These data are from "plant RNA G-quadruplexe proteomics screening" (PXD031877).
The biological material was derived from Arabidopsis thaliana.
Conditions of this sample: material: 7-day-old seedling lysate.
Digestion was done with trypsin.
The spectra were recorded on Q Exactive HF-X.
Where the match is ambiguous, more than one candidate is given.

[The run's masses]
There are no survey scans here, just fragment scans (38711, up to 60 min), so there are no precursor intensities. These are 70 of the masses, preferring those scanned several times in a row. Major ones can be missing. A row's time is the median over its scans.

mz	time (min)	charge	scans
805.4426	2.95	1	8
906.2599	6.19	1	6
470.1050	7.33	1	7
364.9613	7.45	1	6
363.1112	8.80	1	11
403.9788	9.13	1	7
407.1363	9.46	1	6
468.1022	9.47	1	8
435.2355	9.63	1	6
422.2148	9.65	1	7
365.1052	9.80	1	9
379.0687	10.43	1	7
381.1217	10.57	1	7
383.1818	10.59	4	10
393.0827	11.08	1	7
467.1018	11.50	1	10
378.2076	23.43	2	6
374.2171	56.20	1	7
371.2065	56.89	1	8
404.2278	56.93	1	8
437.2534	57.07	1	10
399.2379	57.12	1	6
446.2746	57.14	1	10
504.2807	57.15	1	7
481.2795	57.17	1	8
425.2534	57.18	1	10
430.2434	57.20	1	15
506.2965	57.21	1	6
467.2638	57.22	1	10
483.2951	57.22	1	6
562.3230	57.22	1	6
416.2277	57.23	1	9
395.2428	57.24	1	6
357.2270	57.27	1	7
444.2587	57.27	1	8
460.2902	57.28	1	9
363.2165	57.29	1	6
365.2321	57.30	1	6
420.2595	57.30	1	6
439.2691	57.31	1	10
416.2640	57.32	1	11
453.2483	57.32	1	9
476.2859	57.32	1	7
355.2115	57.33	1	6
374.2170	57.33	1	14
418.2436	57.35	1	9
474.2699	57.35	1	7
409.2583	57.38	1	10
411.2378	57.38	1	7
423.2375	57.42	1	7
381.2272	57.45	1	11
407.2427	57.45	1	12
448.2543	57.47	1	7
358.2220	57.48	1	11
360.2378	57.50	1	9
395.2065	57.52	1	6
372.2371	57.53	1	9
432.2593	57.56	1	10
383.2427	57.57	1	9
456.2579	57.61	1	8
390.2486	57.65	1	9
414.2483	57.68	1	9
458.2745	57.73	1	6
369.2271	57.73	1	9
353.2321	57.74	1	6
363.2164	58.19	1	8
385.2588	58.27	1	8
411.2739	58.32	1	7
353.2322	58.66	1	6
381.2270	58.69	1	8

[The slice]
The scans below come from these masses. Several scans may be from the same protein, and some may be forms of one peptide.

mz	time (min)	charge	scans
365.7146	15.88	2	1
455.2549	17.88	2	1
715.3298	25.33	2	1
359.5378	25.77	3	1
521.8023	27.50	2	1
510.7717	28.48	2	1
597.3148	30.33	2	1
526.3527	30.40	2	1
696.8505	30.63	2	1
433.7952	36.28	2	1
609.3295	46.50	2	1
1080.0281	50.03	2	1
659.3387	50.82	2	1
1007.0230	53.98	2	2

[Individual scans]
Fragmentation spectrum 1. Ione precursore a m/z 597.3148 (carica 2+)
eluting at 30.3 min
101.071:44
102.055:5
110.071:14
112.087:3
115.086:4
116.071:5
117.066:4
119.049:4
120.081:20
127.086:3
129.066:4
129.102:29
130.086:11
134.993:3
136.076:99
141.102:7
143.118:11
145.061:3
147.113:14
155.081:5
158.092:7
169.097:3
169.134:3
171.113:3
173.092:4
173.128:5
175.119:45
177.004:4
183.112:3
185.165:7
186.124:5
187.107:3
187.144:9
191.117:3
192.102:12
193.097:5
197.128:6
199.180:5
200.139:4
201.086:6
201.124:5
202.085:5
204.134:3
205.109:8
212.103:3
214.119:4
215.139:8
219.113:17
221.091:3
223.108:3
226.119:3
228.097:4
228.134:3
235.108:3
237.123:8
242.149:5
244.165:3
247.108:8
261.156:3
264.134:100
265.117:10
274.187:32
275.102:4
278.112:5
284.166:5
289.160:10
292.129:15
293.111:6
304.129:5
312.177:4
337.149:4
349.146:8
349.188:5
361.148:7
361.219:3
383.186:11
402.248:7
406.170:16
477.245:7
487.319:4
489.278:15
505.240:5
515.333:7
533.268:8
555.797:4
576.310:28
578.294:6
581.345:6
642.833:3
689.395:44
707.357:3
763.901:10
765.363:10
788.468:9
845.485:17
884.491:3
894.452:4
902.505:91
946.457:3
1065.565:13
What each peak is: 101.071 -> a1; 112.087 -> imm. R-17; 117.066 -> internal-SG-28; 129.066 -> b1; 136.076 -> imm. Y; 143.118 -> internal-AV-28; 145.061 -> internal-SG; 158.092 -> y1-17; 171.113 -> internal-AV; 173.128 -> internal-LS-28; 175.119 -> y1; 183.112 -> internal-LS-18; 193.097 -> internal-YG-28; 201.124 -> internal-LS; 214.119 -> internal-GGV; 221.091 -> internal-YG; 264.134 -> a2; 274.187 -> y2; 278.112 -> internal-YGG; 292.129 -> b2; 349.146 -> b3; 406.170 -> b4; 477.245 -> a5; 489.278 -> y5; 505.240 -> b5; 576.310 -> y6; 689.395 -> y7; 788.468 -> y8; 845.485 -> y9; 884.491 -> y10-18; 902.505 -> y10; 1065.565 -> y11
Candidate peptides: {"[+57.0215]-AYGGVLSGSAVR": "good, 85%"}
From: Large ribosomal subunit protein eL34z (RPL34A, Q42351) (or a close relative)

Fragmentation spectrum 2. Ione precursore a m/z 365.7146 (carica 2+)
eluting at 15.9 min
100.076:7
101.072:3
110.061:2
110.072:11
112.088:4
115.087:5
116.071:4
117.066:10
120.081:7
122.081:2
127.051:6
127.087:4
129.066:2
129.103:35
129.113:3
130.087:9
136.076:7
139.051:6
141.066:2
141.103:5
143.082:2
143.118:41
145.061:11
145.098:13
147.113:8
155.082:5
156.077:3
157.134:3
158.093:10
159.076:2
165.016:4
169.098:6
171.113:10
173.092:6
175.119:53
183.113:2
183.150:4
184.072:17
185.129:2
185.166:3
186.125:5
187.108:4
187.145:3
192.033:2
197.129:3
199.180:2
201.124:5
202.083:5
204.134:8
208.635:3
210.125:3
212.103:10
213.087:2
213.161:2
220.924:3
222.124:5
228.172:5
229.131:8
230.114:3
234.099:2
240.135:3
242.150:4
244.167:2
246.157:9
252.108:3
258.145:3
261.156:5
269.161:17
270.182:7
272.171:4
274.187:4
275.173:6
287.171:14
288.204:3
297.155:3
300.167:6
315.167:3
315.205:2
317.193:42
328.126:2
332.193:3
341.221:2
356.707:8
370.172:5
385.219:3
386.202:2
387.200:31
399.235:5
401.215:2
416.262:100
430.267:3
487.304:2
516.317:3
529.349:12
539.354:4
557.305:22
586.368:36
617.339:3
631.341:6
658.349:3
What each peak is: 112.088 -> imm. R-17; 115.087 -> internal-AA-28; 117.066 -> a2; 127.051 -> b2-18; 129.113 -> imm. R; 143.082 -> internal-AA; 143.118 -> internal-GI-28; 145.061 -> b2; 158.093 -> y1-17; 171.113 -> internal-GI; 175.119 -> y1; 184.072 -> b3-18; 185.166 -> internal-IV-28; 202.083 -> b3; 208.635 -> y4^2+; 213.161 -> internal-IV; 229.131 -> y2-17; 240.135 -> internal-SGI-18; 242.150 -> internal-VAA; 246.157 -> y2; 258.145 -> internal-SGI; 270.182 -> internal-GIV; 287.171 -> a4; 297.155 -> b4-18; 300.167 -> y3-17; 315.167 -> b4; 317.193 -> y3; 341.221 -> internal-GIVA; 356.707 -> p-18^2+; 399.235 -> y4-17; 416.262 -> y4; 529.349 -> y5; 586.368 -> y6
Candidate peptides: {"GSGIVAAR": "good, 90%"}

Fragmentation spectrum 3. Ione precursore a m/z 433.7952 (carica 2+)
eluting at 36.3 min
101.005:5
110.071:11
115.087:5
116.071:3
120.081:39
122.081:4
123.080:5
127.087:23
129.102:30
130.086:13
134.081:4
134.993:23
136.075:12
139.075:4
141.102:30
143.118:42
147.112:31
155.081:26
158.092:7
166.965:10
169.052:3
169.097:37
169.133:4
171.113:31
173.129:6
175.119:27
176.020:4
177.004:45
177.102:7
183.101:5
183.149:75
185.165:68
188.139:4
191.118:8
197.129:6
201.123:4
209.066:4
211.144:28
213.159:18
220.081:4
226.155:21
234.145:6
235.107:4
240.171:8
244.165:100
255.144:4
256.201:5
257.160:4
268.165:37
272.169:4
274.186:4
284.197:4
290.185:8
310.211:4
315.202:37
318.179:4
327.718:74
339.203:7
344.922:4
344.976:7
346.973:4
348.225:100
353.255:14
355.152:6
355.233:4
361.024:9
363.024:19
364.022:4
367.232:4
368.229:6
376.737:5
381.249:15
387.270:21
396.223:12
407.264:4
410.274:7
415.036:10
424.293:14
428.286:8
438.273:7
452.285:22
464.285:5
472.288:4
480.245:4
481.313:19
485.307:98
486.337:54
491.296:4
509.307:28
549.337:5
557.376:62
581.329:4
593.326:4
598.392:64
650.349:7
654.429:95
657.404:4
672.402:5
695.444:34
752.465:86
What each peak is: 158.092 -> y1-17; 175.119 -> y1; 185.165 -> a2; 213.159 -> b2; 257.160 -> y2-17; 268.165 -> internal-PAV; 274.186 -> y2; 284.197 -> internal-AVI; 310.211 -> b3; 327.718 -> y6^2+; 353.255 -> a4; 381.249 -> b4; 387.270 -> y3; 486.337 -> y4; 557.376 -> y5; 654.429 -> y6
Candidate peptides: {"VLPAVIVR": "firm, 98%"}
From: Large ribosomal subunit protein uL14x/uL14z/uL14y (RPL23A, P49690)

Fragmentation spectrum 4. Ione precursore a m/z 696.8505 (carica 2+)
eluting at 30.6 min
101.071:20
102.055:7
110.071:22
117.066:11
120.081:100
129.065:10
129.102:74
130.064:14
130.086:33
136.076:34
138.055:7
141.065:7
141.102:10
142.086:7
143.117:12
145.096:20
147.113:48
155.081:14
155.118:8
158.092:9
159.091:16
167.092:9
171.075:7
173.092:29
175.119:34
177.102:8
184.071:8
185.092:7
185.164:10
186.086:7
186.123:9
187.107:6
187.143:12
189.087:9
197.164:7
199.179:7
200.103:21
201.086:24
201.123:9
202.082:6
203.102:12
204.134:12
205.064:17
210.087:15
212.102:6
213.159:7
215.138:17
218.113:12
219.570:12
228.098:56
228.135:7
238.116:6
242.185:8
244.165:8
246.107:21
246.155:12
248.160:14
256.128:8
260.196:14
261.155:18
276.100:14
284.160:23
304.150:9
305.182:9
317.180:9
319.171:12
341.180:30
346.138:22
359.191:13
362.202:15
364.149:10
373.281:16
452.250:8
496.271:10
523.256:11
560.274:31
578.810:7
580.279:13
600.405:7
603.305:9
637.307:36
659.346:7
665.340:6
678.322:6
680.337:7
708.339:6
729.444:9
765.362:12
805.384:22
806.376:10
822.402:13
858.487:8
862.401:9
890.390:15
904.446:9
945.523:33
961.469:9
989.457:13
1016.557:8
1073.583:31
What each peak is: 101.071 -> imm. Q; 102.055 -> imm. E; 129.102 -> y1-18; 130.086 -> y1-17; 145.096 -> a2; 147.113 -> y1; 155.081 -> b2-18; 173.092 -> b2; 242.185 -> y2-18; 256.128 -> b3-64; 260.196 -> y2; 373.281 -> y3; 600.405 -> y5; 729.444 -> y6; 858.487 -> y7; 945.523 -> y8; 1016.557 -> y9; 1073.583 -> y10
Candidate peptides: {"TAM[+15.9949]GASEEQVLLK": "good, 90%"}
From: Nucleolar GTP-binding protein 1 (At1g50920, Q9C6I8)

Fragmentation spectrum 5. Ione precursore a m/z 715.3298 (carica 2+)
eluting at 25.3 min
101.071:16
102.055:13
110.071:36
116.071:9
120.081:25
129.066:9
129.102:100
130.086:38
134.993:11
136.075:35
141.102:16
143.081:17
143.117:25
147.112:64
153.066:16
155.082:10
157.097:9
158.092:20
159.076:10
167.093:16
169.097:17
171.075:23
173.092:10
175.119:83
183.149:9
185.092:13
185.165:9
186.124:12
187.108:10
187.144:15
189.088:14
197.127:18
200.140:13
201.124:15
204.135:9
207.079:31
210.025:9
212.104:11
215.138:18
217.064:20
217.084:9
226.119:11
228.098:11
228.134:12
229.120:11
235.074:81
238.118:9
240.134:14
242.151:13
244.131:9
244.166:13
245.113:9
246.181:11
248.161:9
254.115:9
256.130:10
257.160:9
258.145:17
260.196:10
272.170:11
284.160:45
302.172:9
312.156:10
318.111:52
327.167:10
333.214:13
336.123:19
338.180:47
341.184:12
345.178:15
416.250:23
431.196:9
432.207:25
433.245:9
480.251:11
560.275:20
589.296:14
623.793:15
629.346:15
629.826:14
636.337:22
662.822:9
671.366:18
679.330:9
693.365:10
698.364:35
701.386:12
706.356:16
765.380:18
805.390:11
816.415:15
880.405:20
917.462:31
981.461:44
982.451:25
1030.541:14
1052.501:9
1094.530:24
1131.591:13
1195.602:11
What each peak is: 102.055 -> imm. E; 129.102 -> y1-18; 130.086 -> y1-17; 147.112 -> y1; 171.075 -> b2-64; 207.079 -> a2; 217.064 -> b2-18; 235.074 -> b2; 246.181 -> y2; 284.160 -> internal-STL-18; 302.172 -> internal-STL; 318.111 -> b3-18; 333.214 -> y3; 336.123 -> b3; 416.250 -> y4-64; 431.196 -> b4-18; 480.251 -> y4; 589.296 -> y11-18^2+; 636.337 -> y6; 701.386 -> y7-64; 765.380 -> y7; 816.415 -> y8-64; 880.405 -> y8; 917.462 -> y9-64; 981.461 -> y9; 1030.541 -> y10-64; 1094.530 -> y10; 1131.591 -> y11-64; 1195.602 -> y11
Candidate peptides: {"M[+15.9949]STLTDEGVM[+15.9949]SVK": "firm, 99%"}
From: Nucleolar GTP-binding protein 1 (At1g50920, Q9C6I8)

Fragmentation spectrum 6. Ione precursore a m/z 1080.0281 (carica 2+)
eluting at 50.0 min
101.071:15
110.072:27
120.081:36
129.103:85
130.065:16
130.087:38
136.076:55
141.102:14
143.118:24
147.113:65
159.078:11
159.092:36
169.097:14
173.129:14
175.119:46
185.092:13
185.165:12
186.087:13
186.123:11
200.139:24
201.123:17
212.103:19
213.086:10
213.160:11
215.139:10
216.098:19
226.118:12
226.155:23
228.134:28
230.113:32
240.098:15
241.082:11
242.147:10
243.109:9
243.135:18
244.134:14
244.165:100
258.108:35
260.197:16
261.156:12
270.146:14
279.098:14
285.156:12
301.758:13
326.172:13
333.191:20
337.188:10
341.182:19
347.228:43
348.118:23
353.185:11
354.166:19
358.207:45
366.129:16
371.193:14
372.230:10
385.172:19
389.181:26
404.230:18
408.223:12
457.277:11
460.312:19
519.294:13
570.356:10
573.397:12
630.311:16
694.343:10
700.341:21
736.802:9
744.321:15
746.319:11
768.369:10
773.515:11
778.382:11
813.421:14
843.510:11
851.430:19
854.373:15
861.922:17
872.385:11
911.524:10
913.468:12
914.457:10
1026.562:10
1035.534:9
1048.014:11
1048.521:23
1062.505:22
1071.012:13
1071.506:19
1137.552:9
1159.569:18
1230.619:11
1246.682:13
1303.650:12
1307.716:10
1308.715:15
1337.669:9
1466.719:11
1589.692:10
What each peak is: 120.081 -> imm. F; 129.103 -> y1-18; 130.087 -> y1-17; 136.076 -> imm. Y; 147.113 -> y1; 226.118 -> b2-18; 226.155 -> y2-18; 228.134 -> internal-AGV; 243.109 -> internal-NAG; 244.165 -> y2; 341.182 -> y3-17; 358.207 -> y3; 457.277 -> y4; 570.356 -> y5; 736.802 -> b13-18^2+; 911.524 -> y9; 1026.562 -> y10; 1071.012 -> p-18^2+; 1071.506 -> p-17^2+; 1589.692 -> b14
Candidate peptides: {"KDGVFM[+15.9949]YFEDNAGVIVNPK": "good, 90%"}
From: Large ribosomal subunit protein uL14x/uL14z/uL14y (RPL23A, P49690)

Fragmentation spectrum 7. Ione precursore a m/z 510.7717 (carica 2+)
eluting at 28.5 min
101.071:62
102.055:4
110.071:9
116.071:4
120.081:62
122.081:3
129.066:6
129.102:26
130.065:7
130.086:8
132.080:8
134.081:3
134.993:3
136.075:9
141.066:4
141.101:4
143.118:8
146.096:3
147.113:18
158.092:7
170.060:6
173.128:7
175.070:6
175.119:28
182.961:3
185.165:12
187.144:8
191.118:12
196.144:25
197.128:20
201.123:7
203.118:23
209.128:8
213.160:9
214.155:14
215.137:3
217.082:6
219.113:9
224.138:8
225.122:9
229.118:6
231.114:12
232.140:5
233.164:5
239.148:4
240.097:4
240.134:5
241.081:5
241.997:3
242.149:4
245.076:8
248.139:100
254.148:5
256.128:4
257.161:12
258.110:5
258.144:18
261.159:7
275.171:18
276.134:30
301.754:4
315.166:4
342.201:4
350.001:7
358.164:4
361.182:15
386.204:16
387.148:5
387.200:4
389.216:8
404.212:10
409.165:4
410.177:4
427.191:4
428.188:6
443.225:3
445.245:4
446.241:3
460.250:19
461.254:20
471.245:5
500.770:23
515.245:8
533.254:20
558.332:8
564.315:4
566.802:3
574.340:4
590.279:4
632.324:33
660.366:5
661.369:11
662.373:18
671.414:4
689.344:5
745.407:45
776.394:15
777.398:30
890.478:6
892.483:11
What each peak is: 101.071 -> a1; 102.055 -> imm. E; 120.081 -> imm. F; 129.066 -> b1; 129.102 -> y1-18; 130.086 -> y1-17; 147.113 -> y1; 185.165 -> internal-LV-28; 201.123 -> internal-VE-28; 213.160 -> internal-LV; 229.118 -> internal-VE; 233.164 -> internal-FL-28; 240.097 -> internal-EQ-18; 248.139 -> a2; 257.161 -> y2-18; 258.110 -> internal-EQ; 258.144 -> y2-17; 261.159 -> internal-FL; 275.171 -> y2; 276.134 -> b2; 342.201 -> internal-LVE; 386.204 -> y3-18; 387.148 -> internal-EEQ; 389.216 -> b3; 404.212 -> y3; 471.245 -> internal-LVEE; 515.245 -> y4-18; 533.254 -> y4; 632.324 -> y5; 745.407 -> y6; 892.483 -> y7
Candidate peptides: {"[+57.0215]-AFLVEEQK": "good, 85%"}
From: Large ribosomal subunit protein eL34z (RPL34A, Q42351) (or a close relative)

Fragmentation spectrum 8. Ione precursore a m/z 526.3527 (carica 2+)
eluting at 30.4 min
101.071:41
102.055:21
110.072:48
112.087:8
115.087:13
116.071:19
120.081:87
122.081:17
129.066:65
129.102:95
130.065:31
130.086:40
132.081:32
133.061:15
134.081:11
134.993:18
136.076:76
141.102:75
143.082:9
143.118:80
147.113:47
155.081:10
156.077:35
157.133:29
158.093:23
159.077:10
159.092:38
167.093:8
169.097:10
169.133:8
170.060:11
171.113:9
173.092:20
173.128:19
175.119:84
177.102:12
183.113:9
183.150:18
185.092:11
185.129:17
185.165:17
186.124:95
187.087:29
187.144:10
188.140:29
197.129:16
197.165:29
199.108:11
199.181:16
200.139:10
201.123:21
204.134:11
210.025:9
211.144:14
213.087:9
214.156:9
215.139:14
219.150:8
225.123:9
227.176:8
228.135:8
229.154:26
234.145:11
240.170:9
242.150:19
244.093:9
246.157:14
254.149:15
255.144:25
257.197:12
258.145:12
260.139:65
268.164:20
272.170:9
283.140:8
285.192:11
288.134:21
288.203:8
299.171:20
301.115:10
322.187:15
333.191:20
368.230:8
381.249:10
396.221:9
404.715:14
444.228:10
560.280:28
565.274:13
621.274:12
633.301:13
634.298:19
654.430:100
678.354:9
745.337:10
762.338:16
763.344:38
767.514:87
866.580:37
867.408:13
What each peak is: 112.087 -> imm. R-17; 158.093 -> y1-17; 175.119 -> y1; 257.197 -> a2; 268.164 -> b2-17; 285.192 -> b2; 381.249 -> b3-17; 654.430 -> y6; 767.514 -> y7; 866.580 -> y8
Candidate peptides: {"K[+57.0215]VLPAVIVR": "tentative, 45%", "[+57.0215]-KVLPAVIVR": "tentative, 40%"}
From: Large ribosomal subunit protein uL14x/uL14z/uL14y (RPL23A, P49690)

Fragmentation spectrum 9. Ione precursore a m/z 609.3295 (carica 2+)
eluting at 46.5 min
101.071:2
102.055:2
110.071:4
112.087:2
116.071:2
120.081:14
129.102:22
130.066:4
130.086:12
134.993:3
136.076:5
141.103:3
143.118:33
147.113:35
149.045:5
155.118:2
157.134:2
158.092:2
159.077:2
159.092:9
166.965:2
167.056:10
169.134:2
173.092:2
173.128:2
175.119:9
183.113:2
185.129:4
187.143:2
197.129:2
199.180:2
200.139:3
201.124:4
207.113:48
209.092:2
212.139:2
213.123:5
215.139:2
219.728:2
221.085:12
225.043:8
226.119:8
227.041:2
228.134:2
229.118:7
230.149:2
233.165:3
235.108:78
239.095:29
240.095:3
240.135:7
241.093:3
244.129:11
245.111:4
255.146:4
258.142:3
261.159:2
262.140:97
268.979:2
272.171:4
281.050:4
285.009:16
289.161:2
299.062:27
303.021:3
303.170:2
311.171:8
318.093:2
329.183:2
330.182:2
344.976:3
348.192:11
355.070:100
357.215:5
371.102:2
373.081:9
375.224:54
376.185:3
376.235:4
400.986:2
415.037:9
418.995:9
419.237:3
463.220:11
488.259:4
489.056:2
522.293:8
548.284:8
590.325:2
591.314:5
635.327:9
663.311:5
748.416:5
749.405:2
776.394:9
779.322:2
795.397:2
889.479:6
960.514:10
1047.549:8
What each peak is: 102.055 -> imm. E; 112.087 -> imm. R-17; 120.081 -> imm. F; 143.118 -> a1; 158.092 -> y1-17; 175.119 -> y1; 230.149 -> a2; 240.135 -> b2-18; 255.146 -> y2-17; 258.142 -> b2; 272.171 -> y2; 311.171 -> b3-18; 329.183 -> b3; 419.237 -> y3; 548.284 -> y4; 663.311 -> y5; 776.394 -> y6; 889.479 -> y7; 960.514 -> y8; 1047.549 -> y9
Candidate peptides: {"[+57.0215]-LSAIIDEFPR": "tentative, 40%"}
From: Nucleolar GTP-binding protein 1 (At1g50920, Q9C6I8), if the peptide is right

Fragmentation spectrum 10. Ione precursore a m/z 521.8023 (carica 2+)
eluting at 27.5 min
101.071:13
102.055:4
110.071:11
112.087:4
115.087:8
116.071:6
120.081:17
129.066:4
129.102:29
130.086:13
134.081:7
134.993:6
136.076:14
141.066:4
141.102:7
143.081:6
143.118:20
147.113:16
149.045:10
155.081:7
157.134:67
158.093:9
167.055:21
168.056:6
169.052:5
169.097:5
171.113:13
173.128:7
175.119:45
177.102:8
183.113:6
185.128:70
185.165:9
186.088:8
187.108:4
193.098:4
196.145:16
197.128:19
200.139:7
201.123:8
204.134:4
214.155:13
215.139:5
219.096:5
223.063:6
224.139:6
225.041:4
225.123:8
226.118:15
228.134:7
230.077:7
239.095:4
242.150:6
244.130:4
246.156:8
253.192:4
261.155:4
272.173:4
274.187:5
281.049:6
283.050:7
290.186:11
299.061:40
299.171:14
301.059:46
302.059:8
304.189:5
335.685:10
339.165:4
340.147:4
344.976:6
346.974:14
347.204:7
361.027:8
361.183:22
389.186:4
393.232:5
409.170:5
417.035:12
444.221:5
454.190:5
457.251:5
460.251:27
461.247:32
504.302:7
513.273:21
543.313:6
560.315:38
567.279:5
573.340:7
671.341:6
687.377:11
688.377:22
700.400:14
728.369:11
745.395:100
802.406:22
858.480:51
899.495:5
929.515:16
What each peak is: 101.071 -> imm. Q; 112.087 -> imm. R-17; 157.134 -> a2; 158.093 -> y1-17; 175.119 -> y1; 185.128 -> b2; 242.150 -> internal-ALG; 246.156 -> y2; 299.171 -> internal-LGQ; 335.685 -> y6-18^2+; 347.204 -> y3; 444.221 -> y4-17; 461.247 -> y4; 560.315 -> y5; 671.341 -> y6-17; 688.377 -> y6; 728.369 -> y7-17; 745.395 -> y7; 858.480 -> y8; 929.515 -> y9
Candidate peptides: {"LALGQVNTAR": "firm, 99%"}
From: Nucleolar GTP-binding protein 1 (At1g50920, Q9C6I8)

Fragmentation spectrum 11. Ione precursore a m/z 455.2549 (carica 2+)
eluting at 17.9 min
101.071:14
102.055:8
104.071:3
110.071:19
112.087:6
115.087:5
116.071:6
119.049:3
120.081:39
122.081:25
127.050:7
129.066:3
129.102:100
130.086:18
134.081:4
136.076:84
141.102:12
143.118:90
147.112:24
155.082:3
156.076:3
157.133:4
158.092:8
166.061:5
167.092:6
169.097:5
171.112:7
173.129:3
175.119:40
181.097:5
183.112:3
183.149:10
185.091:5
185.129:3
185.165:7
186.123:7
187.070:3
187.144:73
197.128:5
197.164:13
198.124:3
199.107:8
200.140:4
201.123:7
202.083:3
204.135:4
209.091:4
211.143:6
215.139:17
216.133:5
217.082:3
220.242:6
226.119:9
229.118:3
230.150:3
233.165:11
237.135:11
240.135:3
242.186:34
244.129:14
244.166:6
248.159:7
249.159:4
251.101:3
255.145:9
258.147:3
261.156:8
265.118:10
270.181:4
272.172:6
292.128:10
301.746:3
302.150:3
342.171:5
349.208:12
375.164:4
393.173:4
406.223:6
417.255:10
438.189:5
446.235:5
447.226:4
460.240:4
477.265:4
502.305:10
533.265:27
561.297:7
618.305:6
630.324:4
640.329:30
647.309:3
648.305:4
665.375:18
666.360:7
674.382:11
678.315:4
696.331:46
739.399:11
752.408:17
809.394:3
What each peak is: 101.071 -> imm. Q; 129.102 -> y1-18; 130.086 -> y1-17; 136.076 -> imm. Y; 143.118 -> a1; 147.112 -> y1; 171.112 -> b1; 230.150 -> y2-18; 242.186 -> a2; 248.159 -> y2; 270.181 -> b2; 349.208 -> y3; 375.164 -> internal-YQT-18; 393.173 -> internal-YQT; 460.240 -> y4-17; 477.265 -> y4; 561.297 -> b4; 640.329 -> y5; 739.399 -> y6
Candidate peptides: {"[+57.0215]-LVYQTTK": "fair, 75%"}
From: Large ribosomal subunit protein eL34z (RPL34A, Q42351), if the peptide is right

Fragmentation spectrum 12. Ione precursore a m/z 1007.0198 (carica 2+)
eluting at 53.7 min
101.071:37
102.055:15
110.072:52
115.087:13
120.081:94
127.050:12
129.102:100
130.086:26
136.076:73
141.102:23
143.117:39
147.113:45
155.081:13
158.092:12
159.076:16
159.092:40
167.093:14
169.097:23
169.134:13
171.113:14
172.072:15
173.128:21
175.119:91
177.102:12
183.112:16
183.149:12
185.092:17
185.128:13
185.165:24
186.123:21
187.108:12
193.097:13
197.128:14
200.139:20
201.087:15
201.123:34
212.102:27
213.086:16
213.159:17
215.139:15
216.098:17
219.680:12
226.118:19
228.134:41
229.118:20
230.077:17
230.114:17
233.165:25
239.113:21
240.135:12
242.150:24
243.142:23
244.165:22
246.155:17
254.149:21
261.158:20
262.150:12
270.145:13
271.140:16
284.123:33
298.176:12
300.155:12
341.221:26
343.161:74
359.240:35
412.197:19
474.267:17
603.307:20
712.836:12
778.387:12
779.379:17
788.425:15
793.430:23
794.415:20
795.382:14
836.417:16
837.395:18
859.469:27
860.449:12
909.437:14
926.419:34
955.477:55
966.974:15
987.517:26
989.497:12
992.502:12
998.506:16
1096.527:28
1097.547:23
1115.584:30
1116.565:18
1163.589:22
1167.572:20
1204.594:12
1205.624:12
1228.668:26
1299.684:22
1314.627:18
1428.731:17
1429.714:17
What each peak is: 101.071 -> imm. Q; 102.055 -> imm. E; 158.092 -> y1-17; 175.119 -> y1; 200.139 -> a2; 228.134 -> b2; 246.155 -> y2; 300.155 -> internal-DLA; 343.161 -> b3; 359.240 -> y3; 474.267 -> y4; 603.307 -> y5; 788.425 -> y6; 859.469 -> y7; 987.517 -> y8; 998.506 -> p-17^2+; 1115.584 -> y9; 1228.668 -> y10; 1299.684 -> y11; 1428.731 -> y12
Candidate peptides: {"LNDLEEALQQAK[+57.0215]EDLAR": "fair, 80%", "LNDLEEALQQAKE[+57.0215]DLAR": "speculative, 10%"}

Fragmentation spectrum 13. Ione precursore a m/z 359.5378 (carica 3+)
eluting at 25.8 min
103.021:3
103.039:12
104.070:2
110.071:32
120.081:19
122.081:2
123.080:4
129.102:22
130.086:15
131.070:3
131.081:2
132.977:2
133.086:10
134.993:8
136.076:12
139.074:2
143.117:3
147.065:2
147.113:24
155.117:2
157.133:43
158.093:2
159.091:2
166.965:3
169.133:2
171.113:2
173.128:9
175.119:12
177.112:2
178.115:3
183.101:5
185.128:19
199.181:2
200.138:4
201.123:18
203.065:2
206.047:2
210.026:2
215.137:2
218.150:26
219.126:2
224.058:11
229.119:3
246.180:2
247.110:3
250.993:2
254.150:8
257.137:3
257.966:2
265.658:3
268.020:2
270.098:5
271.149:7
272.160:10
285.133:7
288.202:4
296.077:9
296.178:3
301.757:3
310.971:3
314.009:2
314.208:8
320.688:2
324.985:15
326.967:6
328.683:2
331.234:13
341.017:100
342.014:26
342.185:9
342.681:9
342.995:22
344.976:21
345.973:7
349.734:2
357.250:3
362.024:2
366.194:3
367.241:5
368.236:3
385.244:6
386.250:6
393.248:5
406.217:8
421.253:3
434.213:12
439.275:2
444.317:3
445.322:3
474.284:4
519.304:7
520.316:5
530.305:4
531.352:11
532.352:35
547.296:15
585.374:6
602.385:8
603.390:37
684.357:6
What each peak is: 110.071 -> imm. H; 120.081 -> imm. F; 129.102 -> y1-18; 130.086 -> y1-17; 136.076 -> imm. Y; 147.113 -> y1; 215.137 -> y5^3+; 246.180 -> y2; 265.658 -> y4^2+; 271.149 -> b2; 342.681 -> b5^2+; 393.248 -> y3; 406.217 -> a3; 434.213 -> b3; 519.304 -> a4; 530.305 -> y4; 547.296 -> b4; 684.357 -> b5
Candidate peptides: {"RNYLHFVK": "firm, 99%"}
From: Small ribosomal subunit protein uS17x (RPS11C, P42733)
Probably mixed in: LASIIAK/2 at m/z 358.24, with 185.128 -> b2; 218.150 -> y2; 272.160 -> b3; 331.234 -> y3; 385.244 -> b4; 444.317 -> y4; 531.352 -> y5; 602.385 -> y6

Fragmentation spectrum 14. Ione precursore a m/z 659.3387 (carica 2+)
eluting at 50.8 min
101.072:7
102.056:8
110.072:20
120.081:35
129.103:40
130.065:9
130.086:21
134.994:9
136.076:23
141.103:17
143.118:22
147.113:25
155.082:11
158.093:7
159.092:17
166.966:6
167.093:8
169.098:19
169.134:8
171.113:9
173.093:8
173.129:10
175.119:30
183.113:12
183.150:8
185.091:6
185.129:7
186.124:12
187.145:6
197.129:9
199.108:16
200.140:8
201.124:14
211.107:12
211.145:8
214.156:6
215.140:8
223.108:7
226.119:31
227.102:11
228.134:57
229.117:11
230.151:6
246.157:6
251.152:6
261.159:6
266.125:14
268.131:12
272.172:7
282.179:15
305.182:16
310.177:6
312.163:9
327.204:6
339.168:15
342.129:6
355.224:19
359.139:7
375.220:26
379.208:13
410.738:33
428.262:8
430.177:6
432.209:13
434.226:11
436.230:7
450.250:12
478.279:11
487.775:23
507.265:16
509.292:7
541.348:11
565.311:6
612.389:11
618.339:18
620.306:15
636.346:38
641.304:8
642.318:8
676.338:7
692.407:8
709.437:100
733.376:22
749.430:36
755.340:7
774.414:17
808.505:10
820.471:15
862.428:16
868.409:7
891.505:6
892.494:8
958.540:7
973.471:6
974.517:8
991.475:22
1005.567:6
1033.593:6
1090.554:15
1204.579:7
What each peak is: 102.056 -> imm. E; 129.103 -> y1-18; 130.086 -> y1-17; 147.113 -> y1; 159.092 -> imm. W; 200.140 -> a2; 201.124 -> y2-17; 211.107 -> b2-17; 228.134 -> b2; 305.182 -> y3; 310.177 -> b3-17; 327.204 -> b3; 434.226 -> y4; 620.306 -> y5; 733.376 -> y6; 862.428 -> y7; 973.471 -> y8-18; 991.475 -> y8; 1090.554 -> y9; 1204.579 -> y10
Candidate peptides: {"INVEELWESAK": "firm, 99%"}
From: O-fucosyltransferase 1 (OFUT1, Q8W486)

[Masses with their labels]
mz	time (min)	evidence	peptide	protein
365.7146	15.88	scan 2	GSGIVAAR	-
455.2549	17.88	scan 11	[+57.0215]-LVYQTTK (uncertain)	RPL34A, if the peptide is right
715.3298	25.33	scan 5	M[+15.9949]STLTDEGVM[+15.9949]SVK	At1g50920
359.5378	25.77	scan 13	RNYLHFVK	RPS11C
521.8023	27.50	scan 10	LALGQVNTAR	At1g50920
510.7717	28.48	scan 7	[+57.0215]-AFLVEEQK	RPL34A (or a close relative)
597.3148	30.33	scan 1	[+57.0215]-AYGGVLSGSAVR	RPL34A (or a close relative)
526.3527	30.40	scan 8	K[+57.0215]VLPAVIVR (site uncertain)	RPL23A
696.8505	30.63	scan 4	TAM[+15.9949]GASEEQVLLK	At1g50920
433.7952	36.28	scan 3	VLPAVIVR	RPL23A
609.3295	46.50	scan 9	[+57.0215]-LSAIIDEFPR (only a guess)	At1g50920, if the peptide is right
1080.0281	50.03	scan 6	KDGVFM[+15.9949]YFEDNAGVIVNPK	RPL23A
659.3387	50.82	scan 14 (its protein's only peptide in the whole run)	INVEELWESAK	OFUT1 (rests on one peptide)
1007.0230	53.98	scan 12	LNDLEEALQQAK[+57.0215]EDLAR (site uncertain)	-

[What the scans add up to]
- Scans 1 and 7: 2 peptides of Large ribosomal subunit protein eL34z (RPL34A, Q42351). These scans cover residues 77-88 and 94-101 of its 120 residues. Each could also come from a close relative. Scan 11 may belong here too.
- Scans 3, 6 and 8: 3 peptides of Large ribosomal subunit protein uL14x/uL14z/uL14y (RPL23A, P49690). These scans cover residues 75-83 and 91-109 of its 140 residues.
- Scans 4, 5 and 10: 3 peptides of Nucleolar GTP-binding protein 1 (At1g50920, Q9C6I8). These scans cover residues 94-103 and 317-342 of its 671 residues. Scan 9 may belong here too.